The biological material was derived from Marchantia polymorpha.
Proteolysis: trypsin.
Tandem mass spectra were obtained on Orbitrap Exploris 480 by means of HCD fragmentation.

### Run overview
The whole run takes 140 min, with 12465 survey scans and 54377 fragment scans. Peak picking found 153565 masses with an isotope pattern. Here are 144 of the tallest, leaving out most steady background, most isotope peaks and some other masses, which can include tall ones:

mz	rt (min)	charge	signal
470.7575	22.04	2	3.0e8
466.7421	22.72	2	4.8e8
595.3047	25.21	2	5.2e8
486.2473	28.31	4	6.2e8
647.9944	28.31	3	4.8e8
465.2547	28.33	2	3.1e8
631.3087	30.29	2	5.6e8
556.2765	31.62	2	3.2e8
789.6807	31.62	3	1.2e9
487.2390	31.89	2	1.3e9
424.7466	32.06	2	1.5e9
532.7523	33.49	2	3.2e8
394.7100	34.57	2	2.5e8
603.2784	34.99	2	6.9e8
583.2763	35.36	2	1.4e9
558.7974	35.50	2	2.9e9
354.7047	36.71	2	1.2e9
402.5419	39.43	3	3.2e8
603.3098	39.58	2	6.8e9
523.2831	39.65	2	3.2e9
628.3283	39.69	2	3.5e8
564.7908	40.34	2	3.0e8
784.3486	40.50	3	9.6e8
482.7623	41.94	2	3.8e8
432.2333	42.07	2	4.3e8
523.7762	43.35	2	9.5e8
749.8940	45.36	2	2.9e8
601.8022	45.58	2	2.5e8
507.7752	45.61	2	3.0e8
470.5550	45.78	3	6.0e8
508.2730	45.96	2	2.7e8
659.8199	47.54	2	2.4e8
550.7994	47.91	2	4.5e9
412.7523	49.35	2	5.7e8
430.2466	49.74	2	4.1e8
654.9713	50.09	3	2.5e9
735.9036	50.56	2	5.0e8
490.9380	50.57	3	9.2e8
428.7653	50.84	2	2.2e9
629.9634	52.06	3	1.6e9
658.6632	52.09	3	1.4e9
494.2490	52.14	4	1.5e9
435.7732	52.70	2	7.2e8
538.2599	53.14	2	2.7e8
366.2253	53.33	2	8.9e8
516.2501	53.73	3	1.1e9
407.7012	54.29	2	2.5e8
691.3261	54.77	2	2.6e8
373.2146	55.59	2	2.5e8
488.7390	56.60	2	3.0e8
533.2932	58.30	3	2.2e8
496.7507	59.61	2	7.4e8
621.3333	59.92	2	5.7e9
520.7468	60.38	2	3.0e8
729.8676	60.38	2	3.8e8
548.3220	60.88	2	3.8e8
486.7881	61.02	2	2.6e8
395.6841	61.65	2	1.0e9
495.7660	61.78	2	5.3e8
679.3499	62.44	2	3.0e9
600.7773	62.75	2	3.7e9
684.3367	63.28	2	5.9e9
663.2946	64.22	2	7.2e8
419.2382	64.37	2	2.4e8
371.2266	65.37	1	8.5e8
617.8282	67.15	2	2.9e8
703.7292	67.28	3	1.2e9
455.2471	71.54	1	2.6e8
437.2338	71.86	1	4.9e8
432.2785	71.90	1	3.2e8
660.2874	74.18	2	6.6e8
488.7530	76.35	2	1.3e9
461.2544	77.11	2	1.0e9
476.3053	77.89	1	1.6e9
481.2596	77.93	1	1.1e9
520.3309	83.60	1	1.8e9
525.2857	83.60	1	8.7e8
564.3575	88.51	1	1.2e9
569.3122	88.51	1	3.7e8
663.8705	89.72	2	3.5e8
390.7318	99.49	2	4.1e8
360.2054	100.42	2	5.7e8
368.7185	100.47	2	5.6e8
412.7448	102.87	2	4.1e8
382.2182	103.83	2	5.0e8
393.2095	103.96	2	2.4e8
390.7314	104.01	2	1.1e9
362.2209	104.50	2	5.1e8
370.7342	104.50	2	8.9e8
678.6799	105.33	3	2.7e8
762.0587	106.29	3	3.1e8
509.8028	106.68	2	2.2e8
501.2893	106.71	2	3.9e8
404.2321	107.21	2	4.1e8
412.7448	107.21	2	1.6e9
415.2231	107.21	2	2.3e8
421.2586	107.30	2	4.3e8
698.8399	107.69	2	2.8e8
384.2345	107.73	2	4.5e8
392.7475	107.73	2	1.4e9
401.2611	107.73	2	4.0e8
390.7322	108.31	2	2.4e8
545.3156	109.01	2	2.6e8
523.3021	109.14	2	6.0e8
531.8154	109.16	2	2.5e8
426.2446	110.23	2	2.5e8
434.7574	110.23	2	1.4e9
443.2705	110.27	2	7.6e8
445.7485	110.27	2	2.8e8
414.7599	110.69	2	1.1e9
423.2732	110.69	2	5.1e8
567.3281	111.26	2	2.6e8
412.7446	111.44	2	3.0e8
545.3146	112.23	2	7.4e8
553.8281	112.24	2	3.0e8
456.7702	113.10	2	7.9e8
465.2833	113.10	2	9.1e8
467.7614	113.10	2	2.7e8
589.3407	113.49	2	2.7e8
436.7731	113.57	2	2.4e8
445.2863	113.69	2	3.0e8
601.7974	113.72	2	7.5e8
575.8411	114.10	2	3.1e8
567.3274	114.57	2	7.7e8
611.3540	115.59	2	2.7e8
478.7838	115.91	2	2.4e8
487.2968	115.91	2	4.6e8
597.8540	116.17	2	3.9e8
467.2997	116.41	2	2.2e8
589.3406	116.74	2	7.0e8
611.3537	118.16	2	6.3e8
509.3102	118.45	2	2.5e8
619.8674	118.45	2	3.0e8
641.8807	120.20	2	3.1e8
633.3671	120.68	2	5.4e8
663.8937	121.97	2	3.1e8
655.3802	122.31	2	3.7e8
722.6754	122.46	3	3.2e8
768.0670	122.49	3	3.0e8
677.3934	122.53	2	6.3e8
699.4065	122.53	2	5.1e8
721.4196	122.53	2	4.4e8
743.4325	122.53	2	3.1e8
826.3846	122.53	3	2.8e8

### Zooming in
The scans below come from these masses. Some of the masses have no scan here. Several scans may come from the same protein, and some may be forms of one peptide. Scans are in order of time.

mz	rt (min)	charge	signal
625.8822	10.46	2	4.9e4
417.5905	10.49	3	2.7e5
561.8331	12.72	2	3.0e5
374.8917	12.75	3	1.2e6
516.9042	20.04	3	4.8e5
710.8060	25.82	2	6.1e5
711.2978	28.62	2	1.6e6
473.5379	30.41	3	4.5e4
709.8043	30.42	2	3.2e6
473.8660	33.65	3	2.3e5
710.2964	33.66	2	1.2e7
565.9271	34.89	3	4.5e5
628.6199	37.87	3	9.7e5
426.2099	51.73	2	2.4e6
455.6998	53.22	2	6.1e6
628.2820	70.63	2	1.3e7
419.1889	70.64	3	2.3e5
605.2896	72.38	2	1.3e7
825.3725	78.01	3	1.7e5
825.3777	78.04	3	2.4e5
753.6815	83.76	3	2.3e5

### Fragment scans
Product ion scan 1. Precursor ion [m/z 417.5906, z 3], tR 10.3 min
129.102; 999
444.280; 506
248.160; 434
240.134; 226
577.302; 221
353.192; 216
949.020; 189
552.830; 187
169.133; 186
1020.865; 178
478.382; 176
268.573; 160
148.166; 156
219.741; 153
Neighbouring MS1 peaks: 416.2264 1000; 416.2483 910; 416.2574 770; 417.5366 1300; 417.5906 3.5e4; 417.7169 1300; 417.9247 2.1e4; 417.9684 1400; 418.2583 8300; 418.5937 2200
Fragment ions: 248.16 is y2 +TK, 444.28 is y4 +PV, 353.19 is b3 +KHS, 552.83 is b10^2+, 129.10 is y1-H2O
Possible sequences:
  KHSVVQKPVTK: fairly high, 90%

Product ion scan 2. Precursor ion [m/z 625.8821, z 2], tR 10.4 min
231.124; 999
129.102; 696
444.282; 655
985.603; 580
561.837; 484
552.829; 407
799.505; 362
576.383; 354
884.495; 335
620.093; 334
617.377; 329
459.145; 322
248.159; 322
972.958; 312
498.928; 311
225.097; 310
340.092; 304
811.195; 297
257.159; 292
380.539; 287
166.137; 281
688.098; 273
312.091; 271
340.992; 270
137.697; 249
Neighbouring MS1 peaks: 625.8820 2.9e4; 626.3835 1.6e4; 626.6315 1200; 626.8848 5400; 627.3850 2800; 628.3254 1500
The same neutral mass as scan 1, at another charge and at about the same time. Recurring here: that scan's b10^2+, y2 and y4.
Fragment ions: 248.16 is y2 +TK, 444.28 is y4 +PV, 799.51 is y7 +VQK, 985.60 is y9 +SV, 561.84 is y10^2+ +H, 552.83 is b10^2+, 129.10 is y1-H2O, 617.38 is p-NH3^2+
Possible sequences:
  KHSVVQKPVTK: fairly high, 95%

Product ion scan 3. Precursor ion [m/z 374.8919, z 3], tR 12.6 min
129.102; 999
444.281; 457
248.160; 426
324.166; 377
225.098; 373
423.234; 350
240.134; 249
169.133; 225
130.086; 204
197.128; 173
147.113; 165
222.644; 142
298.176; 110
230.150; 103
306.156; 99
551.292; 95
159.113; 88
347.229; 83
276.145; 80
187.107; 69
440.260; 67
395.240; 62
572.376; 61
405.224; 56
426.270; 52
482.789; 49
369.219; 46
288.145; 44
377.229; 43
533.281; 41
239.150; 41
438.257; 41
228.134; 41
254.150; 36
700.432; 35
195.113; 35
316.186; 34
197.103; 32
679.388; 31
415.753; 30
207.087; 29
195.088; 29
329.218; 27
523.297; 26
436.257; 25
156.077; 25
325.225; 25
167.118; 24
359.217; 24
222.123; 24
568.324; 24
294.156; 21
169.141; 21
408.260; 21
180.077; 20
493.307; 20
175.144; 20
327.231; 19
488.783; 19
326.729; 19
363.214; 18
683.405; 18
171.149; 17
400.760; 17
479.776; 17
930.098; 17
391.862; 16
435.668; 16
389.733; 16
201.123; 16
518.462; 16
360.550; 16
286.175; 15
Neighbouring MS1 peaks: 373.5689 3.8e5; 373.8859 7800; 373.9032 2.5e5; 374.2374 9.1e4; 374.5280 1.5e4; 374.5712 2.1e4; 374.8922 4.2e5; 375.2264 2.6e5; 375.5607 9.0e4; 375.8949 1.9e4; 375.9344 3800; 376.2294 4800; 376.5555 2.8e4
Against scan 2, this peptide measures about 128.10 Da lighter. The peaks in common include scan 2's y2 and y4. Moved by the same mass, divided by the ion's charge: scan 2's b10^2+ to 488.78 (b9^2+ here).
Fragment ions: 147.11 is y1 +K, 248.16 is y2 +T, 347.23 is y3 +V, 444.28 is y4 +P, 222.64 is y4^2+, 572.38 is y5 +K, 700.43 is y6 +Q, 493.31 is y9^2+ +SVV, 225.10 is b2 +HS, 324.17 is b3 +V, 423.23 is b4 +V, 551.29 is b5 +Q, 679.39 is b6 +K, 438.26 is b8^2+ +PV, 488.78 is b9^2+ +T, 129.10 is y1-H2O, 130.09 is y1-NH3, 230.15 is y2-H2O, 329.22 is y3-H2O, 426.27 is y4-H2O, 683.41 is y6-NH3, 207.09 is b2-H2O, 306.16 is b3-H2O, 405.22 is b4-H2O, 533.28 is b5-H2O, 479.78 is b9-H2O^2+, 197.10 is a2, 395.24 is a4, 523.30 is a5, 369.22 is p-NH3^3+, 159.11 is int(SV-CO), 169.13 is int(PV-CO), 187.11 is int(SV), 197.13 is int(PV), 201.12 is int(VT), 228.13 is int(VQ), 286.18 is int(SVV), 298.18 is int(PVT), 325.23 is int(KPV)
Possible sequences:
  HSVVQKPVTK: high, 99%

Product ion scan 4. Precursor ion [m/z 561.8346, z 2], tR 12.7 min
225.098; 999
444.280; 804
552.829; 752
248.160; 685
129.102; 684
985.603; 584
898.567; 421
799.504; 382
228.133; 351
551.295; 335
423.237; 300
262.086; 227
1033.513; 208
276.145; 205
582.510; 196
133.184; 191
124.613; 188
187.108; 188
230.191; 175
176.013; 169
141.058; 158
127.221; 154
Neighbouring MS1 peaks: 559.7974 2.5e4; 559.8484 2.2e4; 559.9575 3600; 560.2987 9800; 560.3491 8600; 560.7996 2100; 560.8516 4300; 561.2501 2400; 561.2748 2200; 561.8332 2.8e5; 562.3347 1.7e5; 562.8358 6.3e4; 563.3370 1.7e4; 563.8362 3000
The same neutral mass as scan 3, at another charge and at about the same time. Recurring here: scan 3's b2, b4, b5, y2 and y4.
Fragment ions: 248.16 is y2 +TK, 444.28 is y4 +PV, 799.50 is y7 +VQK, 898.57 is y8 +V, 985.60 is y9 +S, 225.10 is b2 +HS, 423.24 is b4 +VV, 551.30 is b5 +Q, 276.15 is b5^2+, 129.10 is y1-H2O, 552.83 is p-H2O^2+, 187.11 is int(SV), 228.13 is int(VQ)
Possible sequences:
  HSVVQKPVTK: high, 99%

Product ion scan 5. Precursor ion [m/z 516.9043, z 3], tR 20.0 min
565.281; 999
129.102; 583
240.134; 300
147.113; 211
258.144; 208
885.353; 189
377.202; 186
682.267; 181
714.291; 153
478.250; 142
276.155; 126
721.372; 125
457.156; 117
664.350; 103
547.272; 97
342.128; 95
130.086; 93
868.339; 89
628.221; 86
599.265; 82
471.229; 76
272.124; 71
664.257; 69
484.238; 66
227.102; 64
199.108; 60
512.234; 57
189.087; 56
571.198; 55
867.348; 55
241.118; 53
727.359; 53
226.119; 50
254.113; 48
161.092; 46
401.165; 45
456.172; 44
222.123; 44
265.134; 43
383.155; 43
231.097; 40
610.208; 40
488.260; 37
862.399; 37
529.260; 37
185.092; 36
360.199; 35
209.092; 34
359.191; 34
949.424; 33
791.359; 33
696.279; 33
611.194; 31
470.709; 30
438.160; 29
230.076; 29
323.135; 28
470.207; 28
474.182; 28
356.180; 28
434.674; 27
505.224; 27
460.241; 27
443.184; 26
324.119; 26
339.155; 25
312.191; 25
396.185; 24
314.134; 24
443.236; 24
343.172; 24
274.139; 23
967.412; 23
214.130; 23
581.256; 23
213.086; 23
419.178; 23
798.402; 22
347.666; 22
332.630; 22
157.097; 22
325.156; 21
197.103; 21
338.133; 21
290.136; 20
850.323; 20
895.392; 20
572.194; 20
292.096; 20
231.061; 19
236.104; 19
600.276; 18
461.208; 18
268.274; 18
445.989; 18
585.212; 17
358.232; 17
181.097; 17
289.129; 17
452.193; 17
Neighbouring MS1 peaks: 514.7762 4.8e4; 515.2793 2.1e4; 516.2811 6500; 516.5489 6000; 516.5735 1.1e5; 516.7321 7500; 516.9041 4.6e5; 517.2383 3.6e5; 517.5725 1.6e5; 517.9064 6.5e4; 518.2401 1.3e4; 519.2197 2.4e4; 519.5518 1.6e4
Fragment ions: 147.11 is y1 +K, 276.16 is y2 +E, 377.20 is y3 +T, 478.25 is y4 +T, 565.28 is y5 +S, 664.35 is y6 +V, 721.37 is y7 +G, 258.14 is b2 +KE, 484.24 is b4 +PE, 599.27 is b5 +D, 714.29 is b6 +D, 885.35 is b8 +NG, 443.18 is b8^2+, 129.10 is y1-H2O, 130.09 is y1-NH3, 359.19 is y3-H2O, 460.24 is y4-H2O, 547.27 is y5-H2O, 274.14 is y5-H2O^2+, 240.13 is b2-H2O, 241.12 is b2-NH3, 581.26 is b5-H2O, 696.28 is b6-H2O, 867.35 is b8-H2O, 434.67 is b8-NH3^2+, 157.10 is int(GV), 161.09 is int(ST-CO), 189.09 is int(ST), 199.11 is int(EP-CO), 209.09 is int(EP-H2O), 213.09 is int(TE-H2O), 227.10 is int(EP), 230.08 is int(DN), 231.06 is int(DD), 231.10 is int(TE), 272.12 is int(STT-H2O), 290.14 is int(STT), 324.12 is int(PED-H2O), 342.13 is int(PED), 419.18 is int(STTE), 457.16 is int(PEDD), 571.20 is int(PEDDN), 628.22 is int(PEDDNG)
Possible sequences:
  KEPEDDNGVSTTEK: high, 99%

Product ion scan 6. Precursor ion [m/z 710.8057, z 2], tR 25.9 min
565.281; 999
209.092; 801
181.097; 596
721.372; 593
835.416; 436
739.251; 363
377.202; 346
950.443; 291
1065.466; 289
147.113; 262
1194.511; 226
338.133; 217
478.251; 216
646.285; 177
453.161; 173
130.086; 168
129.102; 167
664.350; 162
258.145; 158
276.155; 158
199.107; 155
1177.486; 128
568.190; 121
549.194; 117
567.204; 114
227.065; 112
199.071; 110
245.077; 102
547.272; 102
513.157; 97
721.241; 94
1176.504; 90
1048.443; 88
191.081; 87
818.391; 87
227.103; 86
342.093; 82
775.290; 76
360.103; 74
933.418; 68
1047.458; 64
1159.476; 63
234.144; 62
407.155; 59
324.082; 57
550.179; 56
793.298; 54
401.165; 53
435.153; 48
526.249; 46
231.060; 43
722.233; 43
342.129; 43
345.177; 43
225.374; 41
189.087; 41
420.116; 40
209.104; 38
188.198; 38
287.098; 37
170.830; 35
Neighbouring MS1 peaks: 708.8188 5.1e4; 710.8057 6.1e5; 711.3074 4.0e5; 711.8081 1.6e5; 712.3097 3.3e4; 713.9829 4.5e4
Against scan 5, this peptide measures about 128.09 Da lighter. The peaks in common include scan 5's y1, y2, y3, y4, y5, y6 and y7.
Fragment ions: 147.11 is y1 +K, 276.16 is y2 +E, 377.20 is y3 +T, 478.25 is y4 +T, 565.28 is y5 +S, 664.35 is y6 +V, 721.37 is y7 +G, 835.42 is y8 +N, 950.44 is y9 +D, 1065.47 is y10 +D, 1194.51 is y11 +E, 646.29 is y12^2+ +P, 227.10 is b2 +EP, 129.10 is y1-H2O, 130.09 is y1-NH3, 258.15 is y2-H2O, 547.27 is y5-H2O, 818.39 is y8-NH3, 933.42 is y9-NH3, 1047.46 is y10-H2O, 1048.44 is y10-NH3, 1176.50 is y11-H2O, 1177.49 is y11-NH3, 209.09 is b2-H2O, 338.13 is b3-H2O, 453.16 is b4-H2O, 568.19 is b5-H2O, 739.25 is b7-H2O, 199.11 is a2, 189.09 is int(ST), 227.07 is int(ED-H2O), 231.06 is int(DD), 245.08 is int(ED), 287.10 is int(DNG), 342.09 is int(EDD-H2O), 342.13 is int(PED), 345.18 is int(GVST), 360.10 is int(EDD)
Possible sequences:
  EPEDDNGVSTTEK: high, 99%

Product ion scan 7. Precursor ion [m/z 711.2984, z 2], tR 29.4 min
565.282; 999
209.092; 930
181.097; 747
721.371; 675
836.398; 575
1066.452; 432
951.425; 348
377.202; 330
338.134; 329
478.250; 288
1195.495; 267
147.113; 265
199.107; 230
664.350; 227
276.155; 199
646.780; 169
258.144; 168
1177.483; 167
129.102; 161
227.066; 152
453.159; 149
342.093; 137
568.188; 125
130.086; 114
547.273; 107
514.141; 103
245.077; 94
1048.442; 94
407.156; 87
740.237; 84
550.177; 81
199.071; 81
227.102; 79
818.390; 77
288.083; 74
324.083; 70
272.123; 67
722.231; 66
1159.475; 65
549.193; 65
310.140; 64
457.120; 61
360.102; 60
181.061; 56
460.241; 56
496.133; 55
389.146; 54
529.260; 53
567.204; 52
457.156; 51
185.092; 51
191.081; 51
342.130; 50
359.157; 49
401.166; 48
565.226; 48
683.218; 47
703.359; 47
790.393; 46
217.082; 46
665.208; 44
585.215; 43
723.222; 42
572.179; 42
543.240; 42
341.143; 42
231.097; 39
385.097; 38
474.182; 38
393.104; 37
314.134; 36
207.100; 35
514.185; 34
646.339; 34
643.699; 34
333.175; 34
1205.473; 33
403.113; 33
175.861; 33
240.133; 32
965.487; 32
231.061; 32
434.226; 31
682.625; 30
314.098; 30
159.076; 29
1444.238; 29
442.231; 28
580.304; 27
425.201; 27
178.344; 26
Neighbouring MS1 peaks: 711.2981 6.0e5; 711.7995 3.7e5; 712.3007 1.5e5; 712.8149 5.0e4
Against scan 6, the neutral mass is about 0.99 Da heavier. Shared peaks include scan 6's b2, y1, y2, y3, y4, y5, y6 and y7. Shifted by that mass, divided by the ion's charge: that scan's y8 to 836.40, y9 to 951.43, y10 to 1066.45, y11 to 1195.50, y12^2+ to 646.78.
Fragment ions: 147.11 is y1 +K, 276.16 is y2 +E, 377.20 is y3 +T, 478.25 is y4 +T, 565.28 is y5 +S, 664.35 is y6 +V, 721.37 is y7 +G, 836.40 is y8 +N[Deamidated], 951.43 is y9 +D, 1066.45 is y10 +D, 1195.50 is y11 +E, 646.78 is y12^2+ +P, 227.10 is b2 +EP, 129.10 is y1-H2O, 130.09 is y1-NH3, 258.14 is y2-H2O, 460.24 is y4-H2O, 547.27 is y5-H2O, 646.34 is y6-H2O, 703.36 is y7-H2O, 818.39 is y8-H2O, 1048.44 is y10-H2O, 1177.48 is y11-H2O, 209.09 is b2-H2O, 338.13 is b3-H2O, 453.16 is b4-H2O, 568.19 is b5-H2O, 683.22 is b6-H2O, 740.24 is b7-H2O, 199.11 is a2, 217.08 is int(ED-CO), 227.07 is int(ED-H2O), 231.06 is int(DD), 231.10 is int(TE), 245.08 is int(ED), 272.12 is int(N[Deamidated]GV), 288.08 is int(DN[Deamidated]G), 342.09 is int(EDD-H2O), 342.13 is int(PED), 359.16 is int(N[Deamidated]GVS), 360.10 is int(EDD), 457.16 is int(PEDD), 572.18 is int(PEDDN[Deamidated])
Possible sequences:
  EPEDDN[Deamidated]GVSTTEK: high, 99%

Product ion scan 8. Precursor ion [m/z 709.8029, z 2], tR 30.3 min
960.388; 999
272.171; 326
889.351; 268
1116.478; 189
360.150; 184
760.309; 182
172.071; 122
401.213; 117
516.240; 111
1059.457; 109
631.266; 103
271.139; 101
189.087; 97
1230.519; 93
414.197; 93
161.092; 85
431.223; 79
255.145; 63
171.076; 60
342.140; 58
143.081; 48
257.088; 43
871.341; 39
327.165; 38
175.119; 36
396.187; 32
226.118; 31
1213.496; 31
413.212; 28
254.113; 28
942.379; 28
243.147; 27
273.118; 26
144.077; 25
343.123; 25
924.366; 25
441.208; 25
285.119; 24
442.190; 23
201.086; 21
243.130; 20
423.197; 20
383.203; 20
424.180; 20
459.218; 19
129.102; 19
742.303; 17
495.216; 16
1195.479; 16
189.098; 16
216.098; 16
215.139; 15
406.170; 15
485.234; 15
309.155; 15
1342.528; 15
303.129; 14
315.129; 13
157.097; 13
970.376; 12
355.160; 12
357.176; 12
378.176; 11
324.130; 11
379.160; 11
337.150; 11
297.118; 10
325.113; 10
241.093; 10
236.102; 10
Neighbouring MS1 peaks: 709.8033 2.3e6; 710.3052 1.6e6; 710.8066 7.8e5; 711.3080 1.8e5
Fragment ions: 175.12 is y1 +R, 272.17 is y2 +P, 401.21 is y3 +E, 516.24 is y4 +D, 631.27 is y5 +D, 760.31 is y6 +E, 889.35 is y7 +E, 960.39 is y8 +A, 1059.46 is y9 +V, 1116.48 is y10 +G, 1230.52 is y11 +N, 189.09 is b2 +ST, 303.13 is b3 +N, 360.15 is b4 +G, 459.22 is b5 +V, 255.15 is y2-NH3, 383.20 is y3-H2O, 742.30 is y6-H2O, 871.34 is y7-H2O, 942.38 is y8-H2O, 1213.50 is y11-NH3, 171.08 is b2-H2O, 285.12 is b3-H2O, 342.14 is b4-H2O, 343.12 is b4-NH3, 441.21 is b5-H2O, 442.19 is b5-NH3, 161.09 is a2, 431.22 is a5, 129.10 is int(GV-CO), 144.08 is int(NG-CO), 157.10 is int(GV), 172.07 is int(NG), 201.09 is int(AE), 216.10 is int(TN), 271.14 is int(NGV), 273.12 is int(TNG), 357.18 is int(GVAE)
Possible sequences:
  STNGVAEEDDEPR: high, 99%

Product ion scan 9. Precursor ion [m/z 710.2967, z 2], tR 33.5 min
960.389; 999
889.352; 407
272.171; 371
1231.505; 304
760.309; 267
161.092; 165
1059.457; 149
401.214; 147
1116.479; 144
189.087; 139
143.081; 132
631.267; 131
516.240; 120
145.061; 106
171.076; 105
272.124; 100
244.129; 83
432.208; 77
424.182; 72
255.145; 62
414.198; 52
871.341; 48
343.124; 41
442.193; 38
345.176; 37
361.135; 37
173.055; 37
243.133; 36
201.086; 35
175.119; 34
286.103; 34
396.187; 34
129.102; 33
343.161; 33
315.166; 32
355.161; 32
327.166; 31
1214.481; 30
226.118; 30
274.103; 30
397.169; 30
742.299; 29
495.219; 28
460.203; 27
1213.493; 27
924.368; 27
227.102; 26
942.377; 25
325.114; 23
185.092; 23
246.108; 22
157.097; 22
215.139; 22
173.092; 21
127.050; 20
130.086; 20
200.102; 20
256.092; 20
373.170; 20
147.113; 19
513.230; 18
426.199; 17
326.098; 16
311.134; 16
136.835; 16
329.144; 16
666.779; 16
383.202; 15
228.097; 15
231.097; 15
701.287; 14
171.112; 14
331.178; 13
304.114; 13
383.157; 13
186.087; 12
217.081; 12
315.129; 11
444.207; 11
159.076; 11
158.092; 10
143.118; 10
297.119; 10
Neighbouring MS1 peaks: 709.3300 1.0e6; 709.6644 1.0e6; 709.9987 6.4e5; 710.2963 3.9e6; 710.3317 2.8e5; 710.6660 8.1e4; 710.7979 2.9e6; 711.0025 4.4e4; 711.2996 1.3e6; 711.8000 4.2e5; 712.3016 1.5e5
Compared with scan 8, this peptide measures about 0.99 Da heavier. Recurring here: scan 8's y3, y4, y5, y6, y7, y8, y9 and y10. Shifted by that mass: that scan's b3 to 304.11, b4 to 361.14, b5 to 460.20, y11 to 1231.51.
Fragment ions: 175.12 is y1 +R, 272.17 is y2 +P, 401.21 is y3 +E, 516.24 is y4 +D, 631.27 is y5 +D, 760.31 is y6 +E, 889.35 is y7 +E, 960.39 is y8 +A, 1059.46 is y9 +V, 1116.48 is y10 +G, 1231.51 is y11 +N[Deamidated], 666.78 is y12^2+ +T, 189.09 is b2 +ST, 304.11 is b3 +N[Deamidated], 361.14 is b4 +G, 460.20 is b5 +V, 158.09 is y1-NH3, 255.15 is y2-NH3, 383.20 is y3-H2O, 742.30 is y6-H2O, 871.34 is y7-H2O, 942.38 is y8-H2O, 1213.49 is y11-H2O, 1214.48 is y11-NH3, 171.08 is b2-H2O, 286.10 is b3-H2O, 343.12 is b4-H2O, 442.19 is b5-H2O, 513.23 is b6-H2O, 161.09 is a2, 432.21 is a5, 701.29 is p-H2O^2+, 129.10 is int(GV-CO), 143.12 is int(VA-CO), 145.06 is int(N[Deamidated]G-CO), 157.10 is int(GV), 171.11 is int(VA), 173.06 is int(N[Deamidated]G), 173.09 is int(AE-CO), 201.09 is int(AE), 217.08 is int(TN[Deamidated]), 227.10 is int(EP), 256.09 is int(TN[Deamidated]G-H2O), 272.12 is int(N[Deamidated]GV), 274.10 is int(TN[Deamidated]G), 343.16 is int(N[Deamidated]GVA), 373.17 is int(TN[Deamidated]GV)
Possible sequences:
  STN[Deamidated]GVAEEDDEPR: high, 99%

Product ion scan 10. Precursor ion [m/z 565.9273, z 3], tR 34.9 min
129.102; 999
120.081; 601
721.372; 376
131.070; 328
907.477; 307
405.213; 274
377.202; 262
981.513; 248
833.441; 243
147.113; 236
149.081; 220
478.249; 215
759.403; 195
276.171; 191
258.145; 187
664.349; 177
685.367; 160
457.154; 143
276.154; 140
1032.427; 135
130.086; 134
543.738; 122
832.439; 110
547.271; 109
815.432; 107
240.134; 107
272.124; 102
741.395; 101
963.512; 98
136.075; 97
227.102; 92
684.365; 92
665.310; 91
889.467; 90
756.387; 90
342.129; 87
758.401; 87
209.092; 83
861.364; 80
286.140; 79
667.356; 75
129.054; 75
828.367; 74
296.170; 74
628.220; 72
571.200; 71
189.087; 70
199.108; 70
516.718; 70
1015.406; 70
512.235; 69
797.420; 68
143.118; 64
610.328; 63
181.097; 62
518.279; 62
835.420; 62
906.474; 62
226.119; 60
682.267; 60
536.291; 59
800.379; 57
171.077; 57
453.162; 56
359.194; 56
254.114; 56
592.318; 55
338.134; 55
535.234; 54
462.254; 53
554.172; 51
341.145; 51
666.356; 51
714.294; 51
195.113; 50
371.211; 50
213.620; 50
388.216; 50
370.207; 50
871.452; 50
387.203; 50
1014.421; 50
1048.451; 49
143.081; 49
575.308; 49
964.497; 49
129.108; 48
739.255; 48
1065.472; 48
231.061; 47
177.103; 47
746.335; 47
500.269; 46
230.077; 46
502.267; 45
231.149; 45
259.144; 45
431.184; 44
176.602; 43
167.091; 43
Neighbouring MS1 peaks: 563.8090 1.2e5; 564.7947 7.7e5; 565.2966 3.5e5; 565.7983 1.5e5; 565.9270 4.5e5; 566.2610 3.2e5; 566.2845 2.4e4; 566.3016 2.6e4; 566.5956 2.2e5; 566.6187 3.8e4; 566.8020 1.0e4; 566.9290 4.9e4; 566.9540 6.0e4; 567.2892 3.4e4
Relative to scan 5, this peptide measures about 147.07 Da heavier. The peaks in common include that scan's y1, y2, y3, y4, y6 and y7. Shifted by that mass, divided by the ion's charge: scan 5's b2 to 405.21 (b3 here), b5 to 746.34 (b6 here), b6 to 861.36 (b7 here), b8 to 1032.43 (b9 here), b8^2+ to 516.72 (b9^2+ here).
Fragment ions: 147.11 is y1 +K, 276.15 is y2 +E, 377.20 is y3 +T, 478.25 is y4 +T, 664.35 is y6 +VS, 721.37 is y7 +G, 835.42 is y8 +N, 1065.47 is y10 +DD, 276.17 is b2 +FK, 405.21 is b3 +E, 502.27 is b4 +P, 746.34 is b6 +ED, 861.36 is b7 +D, 431.18 is b7^2+, 1032.43 is b9 +NG, 516.72 is b9^2+, 129.10 is y1-H2O, 130.09 is y1-NH3, 258.15 is y2-H2O, 359.19 is y3-H2O, 547.27 is y5-H2O, 1048.45 is y10-NH3, 259.14 is b2-NH3, 387.20 is b3-H2O, 1014.42 is b9-H2O, 1015.41 is b9-NH3, 342.13 is int(PED), 457.15 is int(PEDD), 571.20 is int(PEDDN), 628.22 is int(PEDDNG), 120.08 is F immonium
Possible sequences:
  FKEPEDDNGVSTTEK: high, 99%

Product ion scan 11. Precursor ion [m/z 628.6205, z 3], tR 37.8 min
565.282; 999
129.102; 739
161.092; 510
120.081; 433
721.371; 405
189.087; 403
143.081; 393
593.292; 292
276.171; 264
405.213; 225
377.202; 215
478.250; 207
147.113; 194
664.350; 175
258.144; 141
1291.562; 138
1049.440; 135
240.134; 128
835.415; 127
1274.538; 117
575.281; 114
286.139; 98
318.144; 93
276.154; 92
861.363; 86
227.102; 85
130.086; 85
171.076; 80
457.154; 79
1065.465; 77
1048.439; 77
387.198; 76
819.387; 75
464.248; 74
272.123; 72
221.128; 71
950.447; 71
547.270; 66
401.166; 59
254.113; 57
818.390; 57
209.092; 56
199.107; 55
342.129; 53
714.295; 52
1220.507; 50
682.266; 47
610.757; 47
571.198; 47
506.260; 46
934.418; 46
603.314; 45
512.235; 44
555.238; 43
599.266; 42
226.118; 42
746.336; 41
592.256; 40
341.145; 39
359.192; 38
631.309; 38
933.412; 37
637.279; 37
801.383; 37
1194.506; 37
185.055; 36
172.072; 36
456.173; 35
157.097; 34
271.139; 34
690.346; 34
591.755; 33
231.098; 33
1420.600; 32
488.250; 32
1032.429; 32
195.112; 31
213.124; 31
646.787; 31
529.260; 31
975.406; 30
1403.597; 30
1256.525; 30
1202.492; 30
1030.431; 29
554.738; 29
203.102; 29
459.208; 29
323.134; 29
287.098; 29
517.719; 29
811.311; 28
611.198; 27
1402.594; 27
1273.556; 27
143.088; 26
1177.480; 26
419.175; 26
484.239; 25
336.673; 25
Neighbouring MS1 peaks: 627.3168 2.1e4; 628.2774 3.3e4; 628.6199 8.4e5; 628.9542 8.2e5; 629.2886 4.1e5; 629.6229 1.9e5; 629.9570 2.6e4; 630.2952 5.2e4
Against scan 10, this peptide measures about 188.08 Da heavier. The peaks in common include scan 10's y1, y2, y3, y4, y6, y7, y8 and y10. Shifted by that mass: that scan's b2 to 464.25 (b4 here), b3 to 593.29 (b5 here), b4 to 690.35 (b6 here), b6 to 934.42 (b8 here), b7 to 1049.44 (b9 here).
Fragment ions: 147.11 is y1 +K, 276.15 is y2 +E, 377.20 is y3 +T, 478.25 is y4 +T, 565.28 is y5 +S, 664.35 is y6 +V, 721.37 is y7 +G, 835.42 is y8 +N, 950.45 is y9 +D, 1065.47 is y10 +D, 1194.51 is y11 +E, 1291.56 is y12 +P, 1420.60 is y13 +E, 189.09 is b2 +ST, 464.25 is b4 +FK, 593.29 is b5 +E, 690.35 is b6 +P, 819.39 is b7 +E, 934.42 is b8 +D, 1049.44 is b9 +D, 1220.51 is b11 +NG, 610.76 is b11^2+, 129.10 is y1-H2O, 130.09 is y1-NH3, 258.14 is y2-H2O, 359.19 is y3-H2O, 547.27 is y5-H2O, 818.39 is y8-NH3, 933.41 is y9-NH3, 1048.44 is y10-NH3, 1177.48 is y11-NH3, 1273.56 is y12-H2O, 1274.54 is y12-NH3, 637.28 is y12-H2O^2+, 1402.59 is y13-H2O, 171.08 is b2-H2O, 318.14 is b3-H2O, 575.28 is b5-H2O, 336.67 is b6-H2O^2+, 801.38 is b7-H2O, 1202.49 is b11-H2O, 161.09 is a2, 157.10 is int(GV), 172.07 is int(NG), 199.11 is int(EP-CO), 203.10 is int(TT), 209.09 is int(EP-H2O), 227.10 is int(EP), 231.10 is int(TE), 271.14 is int(NGV), 276.17 is int(FK), 287.10 is int(DNG), 342.13 is int(PED), 405.21 is int(FKE), 419.18 is int(STTE), 457.15 is int(PEDD), 484.24 is int(KEPE), 506.26 is int(TFKE), 571.20 is int(PEDDN), 120.08 is F immonium, 1403.60 is y13-H2O isotope
Possible sequences:
  STFKEPEDDNGVSTTEK: high, 99%

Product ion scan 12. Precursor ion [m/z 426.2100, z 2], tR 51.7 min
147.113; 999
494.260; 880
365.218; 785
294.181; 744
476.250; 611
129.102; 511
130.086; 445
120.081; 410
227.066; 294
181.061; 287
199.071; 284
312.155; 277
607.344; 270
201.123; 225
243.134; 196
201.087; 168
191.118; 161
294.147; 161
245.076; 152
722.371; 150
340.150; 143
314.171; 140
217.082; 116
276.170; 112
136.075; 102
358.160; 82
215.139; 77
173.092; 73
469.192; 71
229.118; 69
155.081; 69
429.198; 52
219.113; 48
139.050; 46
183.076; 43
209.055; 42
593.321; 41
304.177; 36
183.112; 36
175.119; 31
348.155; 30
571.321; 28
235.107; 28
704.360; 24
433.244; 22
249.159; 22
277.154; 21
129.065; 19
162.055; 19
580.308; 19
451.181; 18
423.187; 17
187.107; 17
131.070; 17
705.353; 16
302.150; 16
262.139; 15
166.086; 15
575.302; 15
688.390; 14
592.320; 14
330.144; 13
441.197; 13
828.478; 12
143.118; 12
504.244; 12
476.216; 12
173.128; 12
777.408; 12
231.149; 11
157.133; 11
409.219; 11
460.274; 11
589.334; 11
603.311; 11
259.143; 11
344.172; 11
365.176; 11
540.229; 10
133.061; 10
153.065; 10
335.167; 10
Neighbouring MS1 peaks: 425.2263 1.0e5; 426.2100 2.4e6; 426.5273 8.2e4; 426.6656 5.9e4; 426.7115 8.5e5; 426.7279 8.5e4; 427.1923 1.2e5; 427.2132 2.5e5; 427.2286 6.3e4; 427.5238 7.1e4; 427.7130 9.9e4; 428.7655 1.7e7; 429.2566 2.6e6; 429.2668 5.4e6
Fragment ions: 147.11 is y1 +K, 294.18 is y2 +F, 365.22 is y3 +A, 494.26 is y4 +E, 607.34 is y5 +I, 304.18 is y5^2+, 722.37 is y6 +D, 245.08 is b2 +ED, 358.16 is b3 +I, 129.10 is y1-H2O, 130.09 is y1-NH3, 276.17 is y2-H2O, 277.15 is y2-NH3, 476.25 is y4-H2O, 589.33 is y5-H2O, 704.36 is y6-H2O, 227.07 is b2-H2O, 340.15 is b3-H2O, 469.19 is b4-H2O, 540.23 is b5-H2O, 217.08 is a2, 173.09 is int(EA-CO), 183.08 is int(EA-H2O), 191.12 is int(AF-CO), 201.09 is int(EA), 201.12 is int(DI-CO), 215.14 is int(IE-CO), 219.11 is int(AF), 229.12 is int(DI), 243.13 is int(IE), 314.17 is int(IEA), 330.14 is int(EAF-H2O), 348.16 is int(EAF), 429.20 is int(DIEA), 120.08 is F immonium
Possible sequences:
  EDIEAFK: high, 99%

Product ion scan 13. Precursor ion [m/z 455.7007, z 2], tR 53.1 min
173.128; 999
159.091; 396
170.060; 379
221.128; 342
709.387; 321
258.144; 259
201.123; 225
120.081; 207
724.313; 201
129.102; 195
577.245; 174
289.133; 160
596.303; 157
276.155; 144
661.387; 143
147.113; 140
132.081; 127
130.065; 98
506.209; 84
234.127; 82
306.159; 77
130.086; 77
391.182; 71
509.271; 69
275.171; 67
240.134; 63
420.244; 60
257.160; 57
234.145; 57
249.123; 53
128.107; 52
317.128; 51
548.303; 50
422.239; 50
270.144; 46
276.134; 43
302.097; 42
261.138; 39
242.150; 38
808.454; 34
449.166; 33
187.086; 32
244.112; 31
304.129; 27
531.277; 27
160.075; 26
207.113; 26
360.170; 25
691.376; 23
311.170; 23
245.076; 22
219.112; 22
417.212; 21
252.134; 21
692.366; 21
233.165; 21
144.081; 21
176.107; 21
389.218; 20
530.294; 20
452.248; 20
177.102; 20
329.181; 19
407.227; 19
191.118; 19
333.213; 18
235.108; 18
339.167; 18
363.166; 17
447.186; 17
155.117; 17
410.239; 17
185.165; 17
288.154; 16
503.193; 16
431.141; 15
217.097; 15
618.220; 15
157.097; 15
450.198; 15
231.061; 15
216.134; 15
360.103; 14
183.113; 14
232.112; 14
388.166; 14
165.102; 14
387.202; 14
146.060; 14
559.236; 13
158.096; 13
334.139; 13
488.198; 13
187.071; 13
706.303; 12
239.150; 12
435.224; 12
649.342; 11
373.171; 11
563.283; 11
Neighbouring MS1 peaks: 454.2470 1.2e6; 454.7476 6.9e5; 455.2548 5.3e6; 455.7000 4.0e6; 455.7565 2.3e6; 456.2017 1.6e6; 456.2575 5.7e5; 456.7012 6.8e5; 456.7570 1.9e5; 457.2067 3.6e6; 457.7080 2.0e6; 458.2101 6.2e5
Fragment ions: 147.11 is y1 +K, 276.16 is y2 +E, 391.18 is y3 +D, 506.21 is y4 +D, 577.25 is y5 +A, 724.31 is y6 +F, 129.10 is y1-H2O, 130.09 is y1-NH3, 258.14 is y2-H2O, 373.17 is y3-H2O, 488.20 is y4-H2O, 559.24 is y5-H2O, 706.30 is y6-H2O, 306.16 is a2, 447.19 is p-NH3^2+, 302.10 is int(ADD), 334.14 is int(FAD), 360.10 is int(DDE), 431.14 is int(ADDE), 449.17 is int(FADD), 120.08 is F immonium, 159.09 is W immonium
Possible sequences:
  WFADDEK: high, 99%

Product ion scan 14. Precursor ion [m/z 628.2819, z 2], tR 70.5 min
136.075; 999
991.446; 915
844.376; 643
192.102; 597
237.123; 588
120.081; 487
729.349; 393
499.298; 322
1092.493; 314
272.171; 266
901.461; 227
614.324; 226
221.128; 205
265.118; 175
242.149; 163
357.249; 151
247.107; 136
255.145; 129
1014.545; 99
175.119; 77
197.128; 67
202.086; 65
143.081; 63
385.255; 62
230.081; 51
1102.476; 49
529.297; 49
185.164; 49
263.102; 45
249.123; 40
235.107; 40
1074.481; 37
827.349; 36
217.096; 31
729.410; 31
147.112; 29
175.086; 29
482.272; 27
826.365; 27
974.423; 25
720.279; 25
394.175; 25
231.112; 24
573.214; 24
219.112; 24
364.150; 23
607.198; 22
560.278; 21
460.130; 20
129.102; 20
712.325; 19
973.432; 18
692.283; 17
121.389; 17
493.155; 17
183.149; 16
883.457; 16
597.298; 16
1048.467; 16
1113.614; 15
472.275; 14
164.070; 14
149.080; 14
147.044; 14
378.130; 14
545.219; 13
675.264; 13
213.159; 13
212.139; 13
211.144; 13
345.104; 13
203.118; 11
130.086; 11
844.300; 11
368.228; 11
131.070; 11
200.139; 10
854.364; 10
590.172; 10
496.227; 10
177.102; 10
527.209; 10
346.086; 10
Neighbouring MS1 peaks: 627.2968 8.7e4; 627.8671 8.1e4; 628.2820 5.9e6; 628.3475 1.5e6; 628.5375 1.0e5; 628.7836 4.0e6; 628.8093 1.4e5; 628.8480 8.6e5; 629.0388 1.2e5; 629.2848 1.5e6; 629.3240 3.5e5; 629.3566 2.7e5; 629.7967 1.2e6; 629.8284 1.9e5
Fragment ions: 175.12 is y1 +R, 272.17 is y2 +P, 385.26 is y3 +L, 499.30 is y4 +N, 614.32 is y5 +D, 729.35 is y6 +D, 844.38 is y7 +D, 991.45 is y8 +F, 496.23 is y8^2+, 1092.49 is y9 +T, 265.12 is b2 +YT, 527.21 is b4 +FD, 255.15 is y2-NH3, 368.23 is y3-NH3, 482.27 is y4-NH3, 597.30 is y5-NH3, 712.33 is y6-NH3, 826.37 is y7-H2O, 827.35 is y7-NH3, 973.43 is y8-H2O, 974.42 is y8-NH3, 1074.48 is y9-H2O, 247.11 is b2-H2O, 394.18 is b3-H2O, 237.12 is a2, 183.15 is int(LP-CO), 211.14 is int(LP), 221.13 is int(TF-CO), 231.11 is int(TF-H2O), 235.11 is int(FD-CO), 249.12 is int(TF), 263.10 is int(FD), 345.10 is int(DDN), 346.09 is int(DDD), 364.15 is int(TFD), 378.13 is int(FDD), 460.13 is int(DDDN), 493.16 is int(FDDD), 120.08 is F immonium, 136.08 is Y immonium
Possible sequences:
  YTFDDDNLPR: high, 99%
Looks chimeric with: AAVIGDTVGDPLK, 2+, precursor 628.35. Ions: 143.08 is b2, 147.11 is y1, 242.15 is b3, 357.25 is y3, 472.28 is y4, 529.30 is y5, 729.41 is y7, 901.46 is y9, 1014.55 is y10, 1113.61 is y11

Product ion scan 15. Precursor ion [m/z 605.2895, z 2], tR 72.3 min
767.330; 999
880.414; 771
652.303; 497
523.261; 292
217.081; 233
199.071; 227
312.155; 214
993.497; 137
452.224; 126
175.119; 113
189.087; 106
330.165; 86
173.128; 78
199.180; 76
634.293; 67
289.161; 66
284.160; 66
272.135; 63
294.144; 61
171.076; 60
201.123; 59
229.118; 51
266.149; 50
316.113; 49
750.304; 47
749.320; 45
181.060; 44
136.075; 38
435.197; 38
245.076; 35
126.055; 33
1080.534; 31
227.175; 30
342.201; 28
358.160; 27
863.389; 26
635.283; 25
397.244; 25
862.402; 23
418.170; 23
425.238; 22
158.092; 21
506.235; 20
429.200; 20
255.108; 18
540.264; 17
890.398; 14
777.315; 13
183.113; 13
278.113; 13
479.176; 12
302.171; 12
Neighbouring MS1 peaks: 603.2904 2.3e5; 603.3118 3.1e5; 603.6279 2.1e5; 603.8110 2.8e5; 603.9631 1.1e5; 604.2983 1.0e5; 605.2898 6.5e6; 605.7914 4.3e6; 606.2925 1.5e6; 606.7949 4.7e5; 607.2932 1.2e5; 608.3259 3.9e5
Fragment ions: 175.12 is y1 +R, 289.16 is y2 +N, 452.22 is y3 +Y, 523.26 is y4 +A, 652.30 is y5 +E, 767.33 is y6 +D, 880.41 is y7 +L, 993.50 is y8 +I, 1080.53 is y9 +S, 217.08 is b2 +ES, 330.17 is b3 +I, 158.09 is y1-NH3, 272.14 is y2-NH3, 435.20 is y3-NH3, 506.24 is y4-NH3, 634.29 is y5-H2O, 635.28 is y5-NH3, 749.32 is y6-H2O, 750.30 is y6-NH3, 862.40 is y7-H2O, 863.39 is y7-NH3, 199.07 is b2-H2O, 312.16 is b3-H2O, 425.24 is b4-H2O, 540.26 is b5-H2O, 189.09 is a2, 302.17 is a3, 173.13 is int(SI-CO), 183.11 is int(SI-H2O), 199.18 is int(IL-CO), 201.12 is int(SI), 227.18 is int(IL), 229.12 is int(LD), 245.08 is int(DE), 278.11 is int(YN), 316.11 is int(DEA), 342.20 is int(ILD), 358.16 is int(LDE), 429.20 is int(LDEA), 479.18 is int(DEAY), 136.08 is Y immonium
Possible sequences:
  ESILDEAYNR: high, 99%

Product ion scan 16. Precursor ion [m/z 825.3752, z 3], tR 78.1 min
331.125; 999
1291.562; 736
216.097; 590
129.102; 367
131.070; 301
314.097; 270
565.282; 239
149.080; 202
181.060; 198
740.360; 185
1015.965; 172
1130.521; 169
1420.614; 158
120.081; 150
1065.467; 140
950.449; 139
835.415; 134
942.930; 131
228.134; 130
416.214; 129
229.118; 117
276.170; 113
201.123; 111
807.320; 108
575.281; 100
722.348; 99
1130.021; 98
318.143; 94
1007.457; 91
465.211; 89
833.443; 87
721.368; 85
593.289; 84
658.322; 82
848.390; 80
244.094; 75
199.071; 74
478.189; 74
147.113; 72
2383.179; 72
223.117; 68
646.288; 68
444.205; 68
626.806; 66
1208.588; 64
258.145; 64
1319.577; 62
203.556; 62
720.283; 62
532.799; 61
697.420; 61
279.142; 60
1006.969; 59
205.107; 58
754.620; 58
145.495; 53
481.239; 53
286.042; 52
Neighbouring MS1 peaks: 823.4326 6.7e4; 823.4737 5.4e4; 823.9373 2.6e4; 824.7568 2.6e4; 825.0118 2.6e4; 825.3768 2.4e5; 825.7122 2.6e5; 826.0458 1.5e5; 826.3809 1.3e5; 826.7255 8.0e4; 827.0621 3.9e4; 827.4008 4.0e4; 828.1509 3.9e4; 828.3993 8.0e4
Compared with scan 11, this peptide measures about 590.26 Da heavier. Shared peaks include that scan's y1, y5, y7, y8, y9, y10, y12 and y13.
Fragment ions: 147.11 is y1 +K, 565.28 is y5, 721.37 is y7 +GV, 835.42 is y8 +N, 950.45 is y9 +D, 1065.47 is y10 +D, 1291.56 is y12 +PE, 646.29 is y12^2+, 1420.61 is y13 +E, 848.39 is y15^2+ +FK, 1015.97 is y18^2+ +FST, 1130.02 is y20^2+ +DI, 216.10 is b2 +SQ, 331.13 is b3 +D, 444.21 is b4 +I, 129.10 is y1-H2O, 258.15 is y2-H2O, 1006.97 is y18-H2O^2+, 1007.46 is y18-NH3^2+, 199.07 is b2-NH3, 314.10 is b3-NH3, 416.21 is a4, 201.12 is int(DI-CO), 229.12 is int(DI), 244.09 is int(QD), 276.17 is int(FK), 120.08 is F immonium, 1130.52 is y20^2+ isotope
Possible sequences:
  SQDIFSTFKEPEDDNGVSTTEK: high, 99%

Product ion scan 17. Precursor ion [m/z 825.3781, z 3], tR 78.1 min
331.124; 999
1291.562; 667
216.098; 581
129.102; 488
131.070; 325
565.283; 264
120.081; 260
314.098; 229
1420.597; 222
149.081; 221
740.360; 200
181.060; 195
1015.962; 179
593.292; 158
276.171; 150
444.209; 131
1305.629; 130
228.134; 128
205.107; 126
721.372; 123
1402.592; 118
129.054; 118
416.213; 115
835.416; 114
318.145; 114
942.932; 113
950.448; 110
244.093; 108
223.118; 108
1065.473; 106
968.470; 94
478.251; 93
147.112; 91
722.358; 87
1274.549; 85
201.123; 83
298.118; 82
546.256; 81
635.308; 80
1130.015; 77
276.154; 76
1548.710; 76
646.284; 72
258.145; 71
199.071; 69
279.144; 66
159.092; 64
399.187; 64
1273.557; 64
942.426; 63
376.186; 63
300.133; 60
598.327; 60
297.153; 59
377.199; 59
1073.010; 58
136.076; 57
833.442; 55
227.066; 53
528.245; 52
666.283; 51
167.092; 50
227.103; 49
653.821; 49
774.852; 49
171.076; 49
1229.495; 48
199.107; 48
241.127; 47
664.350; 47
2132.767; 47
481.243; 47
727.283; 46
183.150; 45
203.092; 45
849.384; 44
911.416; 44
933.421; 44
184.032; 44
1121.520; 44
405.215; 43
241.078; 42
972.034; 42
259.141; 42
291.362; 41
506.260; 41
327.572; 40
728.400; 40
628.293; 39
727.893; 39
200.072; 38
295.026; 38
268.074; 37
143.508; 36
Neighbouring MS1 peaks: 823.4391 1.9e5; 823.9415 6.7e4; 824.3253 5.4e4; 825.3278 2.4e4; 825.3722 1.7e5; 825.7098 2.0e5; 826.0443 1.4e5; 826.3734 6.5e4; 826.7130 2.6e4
Same precursor as scan 16 and at about the same time. Shared peaks include that scan's y8, y9, y10, y12, y12^2+, y13, y18^2+ and y20^2+.
Fragment ions: 147.11 is y1 +K, 276.15 is y2 +E, 377.20 is y3 +T, 478.25 is y4 +T, 565.28 is y5 +S, 664.35 is y6 +V, 721.37 is y7 +G, 835.42 is y8 +N, 950.45 is y9 +D, 1065.47 is y10 +D, 1291.56 is y12 +PE, 646.28 is y12^2+, 1420.60 is y13 +E, 1548.71 is y14 +K, 774.85 is y14^2+, 942.43 is y17^2+ +STF, 1015.96 is y18^2+ +F, 1130.02 is y20^2+ +DI, 216.10 is b2 +SQ, 331.12 is b3 +D, 444.21 is b4 +I, 129.10 is y1-H2O, 258.15 is y2-H2O, 933.42 is y9-NH3, 1273.56 is y12-H2O, 1402.59 is y13-H2O, 199.07 is b2-NH3, 314.10 is b3-NH3, 416.21 is a4, 199.11 is int(EP-CO), 227.10 is int(EP), 244.09 is int(QD), 276.17 is int(FK), 376.19 is int(DIF), 405.22 is int(FKE), 506.26 is int(TFKE), 120.08 is F immonium, 942.93 is y17^2+ isotope
Possible sequences:
  SQDIFSTFKEPEDDNGVSTTEK: high, 99%

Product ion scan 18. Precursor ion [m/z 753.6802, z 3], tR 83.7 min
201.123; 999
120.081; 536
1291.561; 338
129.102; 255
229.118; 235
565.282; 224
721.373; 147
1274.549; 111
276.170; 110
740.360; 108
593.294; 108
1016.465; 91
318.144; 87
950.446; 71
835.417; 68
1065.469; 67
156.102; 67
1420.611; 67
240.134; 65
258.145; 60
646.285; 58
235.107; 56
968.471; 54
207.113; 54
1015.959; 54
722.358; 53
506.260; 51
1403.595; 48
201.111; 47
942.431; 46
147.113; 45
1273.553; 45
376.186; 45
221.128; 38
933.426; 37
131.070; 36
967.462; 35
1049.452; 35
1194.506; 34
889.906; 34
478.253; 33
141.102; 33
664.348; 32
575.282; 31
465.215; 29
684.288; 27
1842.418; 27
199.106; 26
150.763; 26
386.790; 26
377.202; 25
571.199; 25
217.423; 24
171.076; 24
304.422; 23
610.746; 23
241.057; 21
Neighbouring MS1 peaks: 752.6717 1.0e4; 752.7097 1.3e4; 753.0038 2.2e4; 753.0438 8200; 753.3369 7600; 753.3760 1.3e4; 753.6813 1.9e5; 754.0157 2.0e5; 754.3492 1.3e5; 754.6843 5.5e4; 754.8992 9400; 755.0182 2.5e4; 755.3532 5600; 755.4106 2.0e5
Relative to scan 16, this peptide measures about 215.08 Da lighter. Recurring here: scan 16's y7, y8, y9, y10, y12, y12^2+, y13 and y18^2+. Shifted by that mass: that scan's b4 to 229.12 (b2 here).
Fragment ions: 147.11 is y1 +K, 377.20 is y3 +TE, 478.25 is y4 +T, 565.28 is y5 +S, 664.35 is y6 +V, 721.37 is y7 +G, 835.42 is y8 +N, 950.45 is y9 +D, 1065.47 is y10 +D, 1194.51 is y11 +E, 1291.56 is y12 +P, 646.29 is y12^2+, 1420.61 is y13 +E, 942.43 is y17^2+, 1015.96 is y18^2+ +F, 229.12 is b2 +DI, 376.19 is b3 +F, 968.47 is b8, 129.10 is y1-H2O, 258.15 is y2-H2O, 933.43 is y9-NH3, 1273.55 is y12-H2O, 1274.55 is y12-NH3, 1403.60 is y13-NH3, 889.91 is y16-H2O^2+, 201.12 is a2, 207.11 is int(FS-CO), 235.11 is int(FS), 276.17 is int(FK), 506.26 is int(TFKE), 571.20 is int(PEDDN), 120.08 is F immonium, 1016.47 is y18^2+ isotope
Possible sequences:
  DIFSTFKEPEDDNGVSTTEK: high, 99%

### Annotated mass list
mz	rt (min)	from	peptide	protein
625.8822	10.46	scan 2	KHSVVQKPVTK	Putative rRNA methyltransferase (A0A176W1Q6)
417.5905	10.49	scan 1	KHSVVQKPVTK	Putative rRNA methyltransferase (A0A176W1Q6)
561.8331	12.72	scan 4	HSVVQKPVTK	Putative rRNA methyltransferase (A0A176W1Q6)
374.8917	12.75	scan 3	HSVVQKPVTK	Putative rRNA methyltransferase (A0A176W1Q6)
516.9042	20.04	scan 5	KEPEDDNGVSTTEK	Putative rRNA methyltransferase (A0A176W1Q6)
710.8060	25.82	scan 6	EPEDDNGVSTTEK	Putative rRNA methyltransferase (A0A176W1Q6)
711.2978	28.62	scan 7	EPEDDN[Deamidated]GVSTTEK	Putative rRNA methyltransferase (A0A176W1Q6)
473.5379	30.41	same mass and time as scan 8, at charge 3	STNGVAEEDDEPR	Putative rRNA methyltransferase (A0A176W1Q6)
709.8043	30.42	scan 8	STNGVAEEDDEPR	Putative rRNA methyltransferase (A0A176W1Q6)
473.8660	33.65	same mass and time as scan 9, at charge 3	STN[Deamidated]GVAEEDDEPR	Putative rRNA methyltransferase (A0A176W1Q6)
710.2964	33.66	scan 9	STN[Deamidated]GVAEEDDEPR	Putative rRNA methyltransferase (A0A176W1Q6)
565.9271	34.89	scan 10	FKEPEDDNGVSTTEK	Putative rRNA methyltransferase (A0A176W1Q6)
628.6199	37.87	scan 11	STFKEPEDDNGVSTTEK	Putative rRNA methyltransferase (A0A176W1Q6)
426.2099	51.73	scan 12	EDIEAFK	Putative rRNA methyltransferase (A0A176W1Q6)
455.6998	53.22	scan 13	WFADDEK	Putative rRNA methyltransferase (A0A176W1Q6)
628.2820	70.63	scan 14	YTFDDDNLPR	Putative rRNA methyltransferase (A0A176W1Q6)
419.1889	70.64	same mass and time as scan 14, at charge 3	YTFDDDNLPR	Putative rRNA methyltransferase (A0A176W1Q6)
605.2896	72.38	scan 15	ESILDEAYNR	Putative rRNA methyltransferase (A0A176W1Q6)
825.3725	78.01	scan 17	SQDIFSTFKEPEDDNGVSTTEK	Putative rRNA methyltransferase (A0A176W1Q6)
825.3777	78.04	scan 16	SQDIFSTFKEPEDDNGVSTTEK	Putative rRNA methyltransferase (A0A176W1Q6)
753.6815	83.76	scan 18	DIFSTFKEPEDDNGVSTTEK	Putative rRNA methyltransferase (A0A176W1Q6)

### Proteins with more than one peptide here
- Scans 1, 2, 3, 4, 5, 6, 7, 8, 9, 10, 11, 12, 13, 14, 15, 16, 17 and 18: 13 peptides of Putative rRNA methyltransferase (AXG93_1774s1070, A0A176W1Q6). These scans cover residues 577-598, 611-623 and 677-721 of its 866 residues.